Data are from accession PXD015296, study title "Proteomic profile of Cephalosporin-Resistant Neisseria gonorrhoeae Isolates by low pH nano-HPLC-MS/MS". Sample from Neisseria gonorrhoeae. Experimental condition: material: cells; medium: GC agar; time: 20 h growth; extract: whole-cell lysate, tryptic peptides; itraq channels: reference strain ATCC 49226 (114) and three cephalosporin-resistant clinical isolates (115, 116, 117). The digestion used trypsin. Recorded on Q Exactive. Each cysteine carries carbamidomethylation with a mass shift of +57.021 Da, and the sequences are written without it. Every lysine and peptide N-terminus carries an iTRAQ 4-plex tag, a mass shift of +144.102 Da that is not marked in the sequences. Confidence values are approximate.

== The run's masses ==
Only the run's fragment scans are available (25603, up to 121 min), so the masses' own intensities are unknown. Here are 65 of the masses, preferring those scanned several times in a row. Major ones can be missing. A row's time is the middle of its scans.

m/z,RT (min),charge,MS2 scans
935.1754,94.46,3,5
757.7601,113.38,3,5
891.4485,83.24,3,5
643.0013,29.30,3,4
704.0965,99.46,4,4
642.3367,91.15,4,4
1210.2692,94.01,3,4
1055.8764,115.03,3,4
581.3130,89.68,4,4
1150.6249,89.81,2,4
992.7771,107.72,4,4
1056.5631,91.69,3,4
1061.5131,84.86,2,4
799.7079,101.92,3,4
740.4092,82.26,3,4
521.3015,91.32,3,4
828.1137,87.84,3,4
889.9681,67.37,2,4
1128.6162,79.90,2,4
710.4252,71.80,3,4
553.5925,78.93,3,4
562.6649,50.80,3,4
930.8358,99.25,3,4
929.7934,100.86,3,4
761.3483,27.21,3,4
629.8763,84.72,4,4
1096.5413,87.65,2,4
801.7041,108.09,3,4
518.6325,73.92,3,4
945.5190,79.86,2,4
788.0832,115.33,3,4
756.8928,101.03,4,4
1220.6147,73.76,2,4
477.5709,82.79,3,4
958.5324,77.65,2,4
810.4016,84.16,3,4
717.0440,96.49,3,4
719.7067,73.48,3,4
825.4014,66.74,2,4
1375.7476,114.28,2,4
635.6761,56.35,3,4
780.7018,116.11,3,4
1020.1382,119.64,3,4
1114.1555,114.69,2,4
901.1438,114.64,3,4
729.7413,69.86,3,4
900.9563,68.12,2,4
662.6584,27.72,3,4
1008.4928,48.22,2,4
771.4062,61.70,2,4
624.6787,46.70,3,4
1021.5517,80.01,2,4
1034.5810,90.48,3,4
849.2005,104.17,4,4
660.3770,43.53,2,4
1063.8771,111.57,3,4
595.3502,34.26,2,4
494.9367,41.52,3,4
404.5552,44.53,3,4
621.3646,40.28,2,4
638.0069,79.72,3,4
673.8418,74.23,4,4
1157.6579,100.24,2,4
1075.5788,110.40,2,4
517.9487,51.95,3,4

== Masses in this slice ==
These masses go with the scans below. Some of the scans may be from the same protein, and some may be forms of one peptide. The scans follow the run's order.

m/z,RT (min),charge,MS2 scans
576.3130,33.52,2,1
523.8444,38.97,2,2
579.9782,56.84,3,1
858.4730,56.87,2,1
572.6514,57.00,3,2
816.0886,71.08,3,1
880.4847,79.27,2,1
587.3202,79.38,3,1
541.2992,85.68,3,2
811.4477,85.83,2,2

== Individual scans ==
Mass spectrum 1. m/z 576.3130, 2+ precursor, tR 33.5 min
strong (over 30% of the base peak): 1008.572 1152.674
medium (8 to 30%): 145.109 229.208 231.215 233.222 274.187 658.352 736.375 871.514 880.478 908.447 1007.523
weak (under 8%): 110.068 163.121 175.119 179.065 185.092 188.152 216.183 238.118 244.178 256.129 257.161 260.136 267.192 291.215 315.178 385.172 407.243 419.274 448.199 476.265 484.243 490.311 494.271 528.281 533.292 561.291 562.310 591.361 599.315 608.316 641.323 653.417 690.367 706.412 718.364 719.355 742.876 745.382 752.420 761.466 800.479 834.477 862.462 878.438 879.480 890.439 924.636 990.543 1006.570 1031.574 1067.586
Ranked matches:
  VYSPSAEVR - secure
Fragment assignments:
m/z 145.11: cleaved tag
m/z 175.12: y1
m/z 216.18: a1
m/z 244.18: b1
m/z 257.16: y2-NH3
m/z 274.19: y2
m/z 407.24: b2
m/z 476.27: b3-H2O
m/z 494.27: b3
m/z 641.32: y6-NH3
m/z 658.35: y6
m/z 745.38: y7
m/z 878.44: b7
m/z 890.44: y8-H2O
m/z 908.45: y8

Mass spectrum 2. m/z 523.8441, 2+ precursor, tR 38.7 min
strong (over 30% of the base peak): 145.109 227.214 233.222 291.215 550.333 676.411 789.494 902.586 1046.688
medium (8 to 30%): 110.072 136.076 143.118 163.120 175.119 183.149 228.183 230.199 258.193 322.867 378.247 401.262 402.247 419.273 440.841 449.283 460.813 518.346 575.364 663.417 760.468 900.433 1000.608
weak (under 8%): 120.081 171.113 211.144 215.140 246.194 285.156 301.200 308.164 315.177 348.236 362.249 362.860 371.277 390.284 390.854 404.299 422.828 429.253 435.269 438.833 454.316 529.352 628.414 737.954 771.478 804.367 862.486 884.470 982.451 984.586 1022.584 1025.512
Ranked matches:
  ILTGVQK - secure
Fragment assignments:
m/z 145.11: cleaved tag
m/z 230.20: a1
m/z 258.19: b1
m/z 285.16: internal-GVQ
m/z 291.22: y1
m/z 371.28: b2
m/z 401.26: y2-H2O
m/z 402.25: y2-NH3
m/z 419.27: y2
m/z 454.32: b3-H2O
m/z 518.35: y3
m/z 529.35: b4
m/z 575.36: y4
m/z 628.41: b5
m/z 676.41: y5
m/z 771.48: y6-H2O
m/z 789.49: y6
m/z 1046.69: precursor

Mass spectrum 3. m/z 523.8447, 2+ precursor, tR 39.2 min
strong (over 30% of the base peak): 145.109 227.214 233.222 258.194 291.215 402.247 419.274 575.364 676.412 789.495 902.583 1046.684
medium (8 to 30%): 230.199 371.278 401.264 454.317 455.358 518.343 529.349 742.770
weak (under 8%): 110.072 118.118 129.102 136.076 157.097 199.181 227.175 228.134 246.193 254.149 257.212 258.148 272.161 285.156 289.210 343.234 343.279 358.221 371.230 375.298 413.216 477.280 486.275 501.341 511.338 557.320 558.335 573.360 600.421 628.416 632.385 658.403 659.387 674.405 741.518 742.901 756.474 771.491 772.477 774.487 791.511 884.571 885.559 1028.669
The same precursor as scan 2. Shared peaks include that scan's b4, b5, y1, y2, y3, y4, y5 and y6.
Ranked matches:
  ILTGVQK - secure
Fragment assignments:
m/z 129.10: internal-GV-CO
m/z 145.11: cleaved tag
m/z 157.10: internal-GV
m/z 228.13: internal-VQ
m/z 230.20: a1
m/z 254.15: internal-LTG-H2O
m/z 258.19: b1
m/z 272.16: internal-LTG
m/z 285.16: internal-GVQ
m/z 291.22: y1
m/z 371.23: internal-LTGV
m/z 371.28: b2
m/z 401.26: y2-H2O
m/z 402.25: y2-NH3
m/z 419.27: y2
m/z 454.32: b3-H2O
m/z 511.34: b4-H2O
m/z 518.34: y3
m/z 529.35: b4
m/z 558.34: y4-NH3
m/z 575.36: y4
m/z 600.42: a5
m/z 628.42: b5
m/z 658.40: y5-H2O
m/z 659.39: y5-NH3
m/z 676.41: y5
m/z 756.47: b6
m/z 771.49: y6-H2O
m/z 772.48: y6-NH3
m/z 789.50: y6
m/z 1046.68: precursor

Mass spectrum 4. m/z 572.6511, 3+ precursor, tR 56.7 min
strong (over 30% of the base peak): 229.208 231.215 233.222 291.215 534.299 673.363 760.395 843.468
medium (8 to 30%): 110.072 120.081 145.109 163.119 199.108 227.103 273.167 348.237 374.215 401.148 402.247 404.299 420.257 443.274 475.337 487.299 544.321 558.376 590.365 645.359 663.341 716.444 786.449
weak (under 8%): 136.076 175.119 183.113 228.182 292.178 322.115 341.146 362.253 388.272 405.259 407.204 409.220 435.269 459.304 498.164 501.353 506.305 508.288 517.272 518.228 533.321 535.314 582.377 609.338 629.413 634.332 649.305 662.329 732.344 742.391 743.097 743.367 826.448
Ranked matches:
  QTLGELGLPENEK - secure
Fragment assignments:
m/z 145.11: cleaved tag
m/z 199.11: internal-PE-CO
m/z 227.10: internal-PE
m/z 273.17: b1
m/z 291.22: y1
m/z 341.15: internal-PEN
m/z 374.22: b2
m/z 402.25: y2-H2O
m/z 420.26: y2
m/z 459.30: a3
m/z 487.30: b3
m/z 517.27: y3-NH3
m/z 534.30: y3
m/z 544.32: b4
m/z 663.34: y4
m/z 673.36: b5
m/z 742.39: y5-H2O
m/z 743.37: y5-NH3
m/z 760.40: y5
m/z 786.45: b6
m/z 826.45: b7-NH3
m/z 843.47: b7

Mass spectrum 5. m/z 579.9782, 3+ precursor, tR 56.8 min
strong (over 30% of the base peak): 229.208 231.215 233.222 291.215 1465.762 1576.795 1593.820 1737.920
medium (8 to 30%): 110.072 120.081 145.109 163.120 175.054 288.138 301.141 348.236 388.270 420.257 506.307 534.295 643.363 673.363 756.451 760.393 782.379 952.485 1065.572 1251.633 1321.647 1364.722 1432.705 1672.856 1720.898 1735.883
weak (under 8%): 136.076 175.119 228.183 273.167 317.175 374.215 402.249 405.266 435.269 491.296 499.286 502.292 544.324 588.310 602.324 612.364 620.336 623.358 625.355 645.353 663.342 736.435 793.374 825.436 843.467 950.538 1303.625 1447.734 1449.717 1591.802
Compared with scan 4, this peptide measures about 21.98 Da heavier. Shared peaks include that scan's b1, b2, b4, b5, b7, y1, y2 and y3. Shifted by that mass: that scan's y5 to 782.38.
Ranked matches:
  QTLGELGLPENEK plus a sodium ion in place of a proton (+21.982 Da), site not determined - probable
Fragment assignments:
m/z 145.11: cleaved tag
m/z 273.17: b1
m/z 291.22: y1
m/z 374.22: b2
m/z 402.25: y2-H2O
m/z 420.26: y2
m/z 534.30: y3
m/z 544.32: b4
m/z 673.36: b5
m/z 782.38: y5
m/z 843.47: b7
m/z 952.49: y7
m/z 1065.57: y8
m/z 1251.63: y10
m/z 1364.72: y11
m/z 1447.73: b12
m/z 1465.76: y12
m/z 1737.92: precursor

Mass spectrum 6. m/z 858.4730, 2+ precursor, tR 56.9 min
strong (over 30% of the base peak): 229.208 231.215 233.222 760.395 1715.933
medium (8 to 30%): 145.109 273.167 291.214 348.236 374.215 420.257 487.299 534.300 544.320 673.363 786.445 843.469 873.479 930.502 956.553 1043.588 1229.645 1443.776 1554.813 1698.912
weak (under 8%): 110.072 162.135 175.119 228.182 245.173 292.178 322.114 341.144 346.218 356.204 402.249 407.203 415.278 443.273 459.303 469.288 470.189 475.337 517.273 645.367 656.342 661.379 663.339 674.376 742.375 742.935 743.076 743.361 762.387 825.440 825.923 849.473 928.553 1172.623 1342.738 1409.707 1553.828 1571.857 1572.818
Same neutral mass as scan 4, at another charge and at about the same time. The peaks in common include scan 4's b5, b6, b7, y1, y2, y3, y4 and y5.
Ranked matches:
  QTLGELGLPENEK - secure
Fragment assignments:
m/z 145.11: cleaved tag
m/z 245.17: a1
m/z 273.17: b1
m/z 291.21: y1
m/z 341.14: internal-PEN
m/z 346.22: a2
m/z 356.20: b2-H2O
m/z 374.22: b2
m/z 402.25: y2-H2O
m/z 420.26: y2
m/z 459.30: a3
m/z 469.29: b3-H2O
m/z 470.19: internal-PENE
m/z 487.30: b3
m/z 517.27: y3-NH3
m/z 534.30: y3
m/z 544.32: b4
m/z 645.37: a5
m/z 656.34: b5-NH3
m/z 663.34: y4
m/z 673.36: b5
m/z 743.36: y5-NH3
m/z 760.40: y5
m/z 786.45: b6
m/z 843.47: b7
m/z 849.47: precursor-H2O++
m/z 873.48: y6
m/z 928.55: a8
m/z 930.50: y7
m/z 956.55: b8
m/z 1043.59: y8
m/z 1172.62: y9
m/z 1229.65: y10
m/z 1342.74: y11
m/z 1443.78: y12
m/z 1715.93: precursor

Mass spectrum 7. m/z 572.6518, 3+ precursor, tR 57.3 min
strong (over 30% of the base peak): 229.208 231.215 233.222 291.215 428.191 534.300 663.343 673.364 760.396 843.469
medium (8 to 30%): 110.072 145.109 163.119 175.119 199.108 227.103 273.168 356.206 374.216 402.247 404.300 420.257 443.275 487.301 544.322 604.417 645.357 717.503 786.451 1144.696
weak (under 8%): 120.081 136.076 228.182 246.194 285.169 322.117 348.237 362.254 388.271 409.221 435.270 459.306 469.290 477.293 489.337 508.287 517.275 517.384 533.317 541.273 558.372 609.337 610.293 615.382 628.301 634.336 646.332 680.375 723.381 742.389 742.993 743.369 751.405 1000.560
The same precursor as scan 4. Shared peaks include scan 4's b5, b6, b7, y1, y2, y3, y4 and y5.
Ranked matches:
  QTLGELGLPENEK - secure
Fragment assignments:
m/z 145.11: cleaved tag
m/z 199.11: internal-PE-CO
m/z 227.10: internal-PE
m/z 273.17: b1
m/z 291.22: y1
m/z 356.21: b2-H2O
m/z 374.22: b2
m/z 402.25: y2-H2O
m/z 420.26: y2
m/z 459.31: a3
m/z 469.29: b3-H2O
m/z 487.30: b3
m/z 517.28: y3-NH3
m/z 534.30: y3
m/z 544.32: b4
m/z 663.34: y4
m/z 673.36: b5
m/z 742.39: y5-H2O
m/z 743.37: y5-NH3
m/z 760.40: y5
m/z 786.45: b6
m/z 843.47: b7

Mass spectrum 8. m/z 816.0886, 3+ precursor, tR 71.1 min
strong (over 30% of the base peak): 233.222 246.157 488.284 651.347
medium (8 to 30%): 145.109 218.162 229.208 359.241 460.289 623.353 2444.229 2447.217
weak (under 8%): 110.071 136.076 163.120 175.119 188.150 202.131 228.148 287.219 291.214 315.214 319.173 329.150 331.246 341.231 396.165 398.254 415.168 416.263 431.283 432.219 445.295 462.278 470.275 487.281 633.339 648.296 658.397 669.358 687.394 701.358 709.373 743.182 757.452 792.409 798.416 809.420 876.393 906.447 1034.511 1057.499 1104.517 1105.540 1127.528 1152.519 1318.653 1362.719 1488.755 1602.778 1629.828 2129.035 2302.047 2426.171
Ranked matches: none found

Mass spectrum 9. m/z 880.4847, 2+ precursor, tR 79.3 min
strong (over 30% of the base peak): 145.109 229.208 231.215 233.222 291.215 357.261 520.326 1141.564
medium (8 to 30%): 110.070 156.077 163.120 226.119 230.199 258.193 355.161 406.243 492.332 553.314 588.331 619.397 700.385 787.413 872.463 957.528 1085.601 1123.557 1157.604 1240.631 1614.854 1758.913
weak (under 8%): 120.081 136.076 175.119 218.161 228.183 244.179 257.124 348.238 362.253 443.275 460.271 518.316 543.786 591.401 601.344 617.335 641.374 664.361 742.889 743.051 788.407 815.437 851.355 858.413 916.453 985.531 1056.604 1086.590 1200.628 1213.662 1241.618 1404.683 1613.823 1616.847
Ranked matches:
  IVYVPQESFFDK - probable
Fragment assignments:
m/z 120.08: immonium F
m/z 136.08: immonium Y
m/z 145.11: cleaved tag
m/z 226.12: internal-PQ
m/z 230.20: a1
m/z 258.19: b1
m/z 291.22: y1
m/z 355.16: internal-PQE
m/z 357.26: b2
m/z 406.24: y2
m/z 492.33: a3
m/z 520.33: b3
m/z 553.31: y3
m/z 591.40: a4
m/z 619.40: b4
m/z 700.39: y4
m/z 742.89: y11-H2O++
m/z 787.41: y5
m/z 916.45: y6
m/z 1123.56: y8-H2O
m/z 1141.56: y8
m/z 1240.63: y9

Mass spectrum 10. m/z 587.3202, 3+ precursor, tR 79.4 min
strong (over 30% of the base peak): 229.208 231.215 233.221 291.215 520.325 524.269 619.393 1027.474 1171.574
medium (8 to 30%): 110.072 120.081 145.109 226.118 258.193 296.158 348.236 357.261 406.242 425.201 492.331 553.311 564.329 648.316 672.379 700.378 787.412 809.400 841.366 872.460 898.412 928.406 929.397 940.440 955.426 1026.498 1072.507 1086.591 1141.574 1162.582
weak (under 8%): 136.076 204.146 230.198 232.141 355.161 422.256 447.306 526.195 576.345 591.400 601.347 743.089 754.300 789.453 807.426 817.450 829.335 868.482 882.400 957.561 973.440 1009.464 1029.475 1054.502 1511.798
Same neutral mass as scan 9, at another charge and at about the same time. The peaks in common include scan 9's b3, b4, y1, y2, y3, y4, y5 and y8.
Ranked matches:
  IVYVPQESFFDK - secure
Fragment assignments:
m/z 120.08: immonium F
m/z 136.08: immonium Y
m/z 145.11: cleaved tag
m/z 230.20: a1
m/z 258.19: b1
m/z 291.22: y1
m/z 355.16: internal-PQE
m/z 357.26: b2
m/z 406.24: y2
m/z 492.33: a3
m/z 520.33: b3
m/z 553.31: y3
m/z 591.40: a4
m/z 619.39: b4
m/z 700.38: y4
m/z 787.41: y5
m/z 1026.50: y7-H2O
m/z 1141.57: y8

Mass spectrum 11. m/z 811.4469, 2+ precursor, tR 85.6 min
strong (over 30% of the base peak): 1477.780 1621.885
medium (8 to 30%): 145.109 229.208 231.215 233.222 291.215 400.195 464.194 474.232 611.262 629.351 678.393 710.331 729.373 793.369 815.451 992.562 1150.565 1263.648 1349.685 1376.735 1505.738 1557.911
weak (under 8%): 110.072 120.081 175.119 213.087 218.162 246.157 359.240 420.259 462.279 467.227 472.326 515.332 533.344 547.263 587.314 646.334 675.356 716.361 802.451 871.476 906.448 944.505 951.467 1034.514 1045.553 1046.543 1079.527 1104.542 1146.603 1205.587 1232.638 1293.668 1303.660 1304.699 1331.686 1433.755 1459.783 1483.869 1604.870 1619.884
Ranked matches:
  AEEIEM(+15.99)LLLEK - probable
Fragment assignments:
m/z 145.11: cleaved tag
m/z 291.22: y1
m/z 420.26: y2
m/z 474.23: b3
m/z 515.33: y3-H2O
m/z 533.34: y3
m/z 587.31: b4
m/z 716.36: b5
m/z 802.45: precursor-H2O++
m/z 1331.69: b10
Likely also present: GM(+15.99)DFVTLPDFTTEHYGIAVR/3 at m/z 810.40, with y1 175.12, b3 464.19, b4 611.26, y6 678.39, b5 710.33, y7 815.45, y11 1293.67, y13 1505.74

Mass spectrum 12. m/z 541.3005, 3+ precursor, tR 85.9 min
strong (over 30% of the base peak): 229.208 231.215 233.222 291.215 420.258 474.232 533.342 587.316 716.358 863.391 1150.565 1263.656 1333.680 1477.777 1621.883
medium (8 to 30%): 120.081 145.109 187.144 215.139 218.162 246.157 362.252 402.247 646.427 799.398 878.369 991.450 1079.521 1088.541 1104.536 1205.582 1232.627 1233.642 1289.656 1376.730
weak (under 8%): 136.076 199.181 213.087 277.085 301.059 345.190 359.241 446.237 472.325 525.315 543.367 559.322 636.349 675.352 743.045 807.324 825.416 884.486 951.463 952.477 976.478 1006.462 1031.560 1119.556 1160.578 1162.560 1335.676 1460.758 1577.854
The same neutral mass as scan 11, at another charge and at about the same time. Shared peaks include scan 11's b3, b4, b5, y1, y2 and y3.
Ranked matches:
  AEEIEM(+15.99)LLLEK - probable
Fragment assignments:
m/z 145.11: cleaved tag
m/z 291.22: y1
m/z 345.19: b2
m/z 402.25: y2-H2O
m/z 420.26: y2
m/z 446.24: a3
m/z 474.23: b3
m/z 533.34: y3
m/z 559.32: a4
m/z 587.32: b4
m/z 646.43: y4
m/z 716.36: b5
m/z 799.40: b6-CH4SO
m/z 863.39: b6
m/z 976.48: b7

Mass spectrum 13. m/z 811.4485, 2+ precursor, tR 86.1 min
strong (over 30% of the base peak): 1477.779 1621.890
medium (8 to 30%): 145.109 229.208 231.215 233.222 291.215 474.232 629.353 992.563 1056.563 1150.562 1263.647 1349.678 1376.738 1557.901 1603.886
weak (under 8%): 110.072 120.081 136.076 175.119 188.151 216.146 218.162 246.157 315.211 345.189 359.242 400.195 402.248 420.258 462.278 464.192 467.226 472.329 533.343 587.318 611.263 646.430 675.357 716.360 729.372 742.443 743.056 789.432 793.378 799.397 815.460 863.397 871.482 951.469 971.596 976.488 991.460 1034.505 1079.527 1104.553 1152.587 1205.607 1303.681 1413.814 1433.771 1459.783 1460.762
Same neutral mass as scan 12, in a different charge state and at about the same time. Shared peaks include scan 12's b4, b5, b6, b7, y1, y2, y3 and y4.
Ranked matches:
  AEEIEM(+15.99)LLLEK - secure
Fragment assignments:
m/z 145.11: cleaved tag
m/z 188.15: a1
m/z 216.15: b1
m/z 291.22: y1
m/z 345.19: b2
m/z 402.25: y2-H2O
m/z 420.26: y2
m/z 474.23: b3
m/z 533.34: y3
m/z 587.32: b4
m/z 646.43: y4
m/z 716.36: b5
m/z 799.40: b6-CH4SO
m/z 863.40: b6
m/z 971.60: y7-CH4SO
m/z 976.49: b7
m/z 1621.89: precursor

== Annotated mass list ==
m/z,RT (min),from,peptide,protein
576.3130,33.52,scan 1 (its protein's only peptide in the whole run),VYSPSAEVR,DUF971 domain-containing protein (A0A1D3EK36) (rests on one peptide)
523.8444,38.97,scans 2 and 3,ILTGVQK,uup
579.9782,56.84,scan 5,QTLGELGLPENEK + a sodium ion in place of a proton (+21.982 Da) (site open),uup
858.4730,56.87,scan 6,QTLGELGLPENEK,uup
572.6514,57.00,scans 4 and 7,QTLGELGLPENEK,uup
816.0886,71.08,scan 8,unassigned,-
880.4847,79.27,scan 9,IVYVPQESFFDK,uup
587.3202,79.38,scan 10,IVYVPQESFFDK,uup
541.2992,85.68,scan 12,AEEIEM(+15.99)LLLEK,uup
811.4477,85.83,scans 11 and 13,AEEIEM(+15.99)LLLEK,uup

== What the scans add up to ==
- Scans 2, 3, 4, 5, 6, 7, 9, 10, 11, 12 and 13: 4 peptides of ATP-binding protein Uup (uup, A0AB74E7Y1). These scans cover residues 48-54, 68-79, 141-153 and 610-620 of its 636 residues.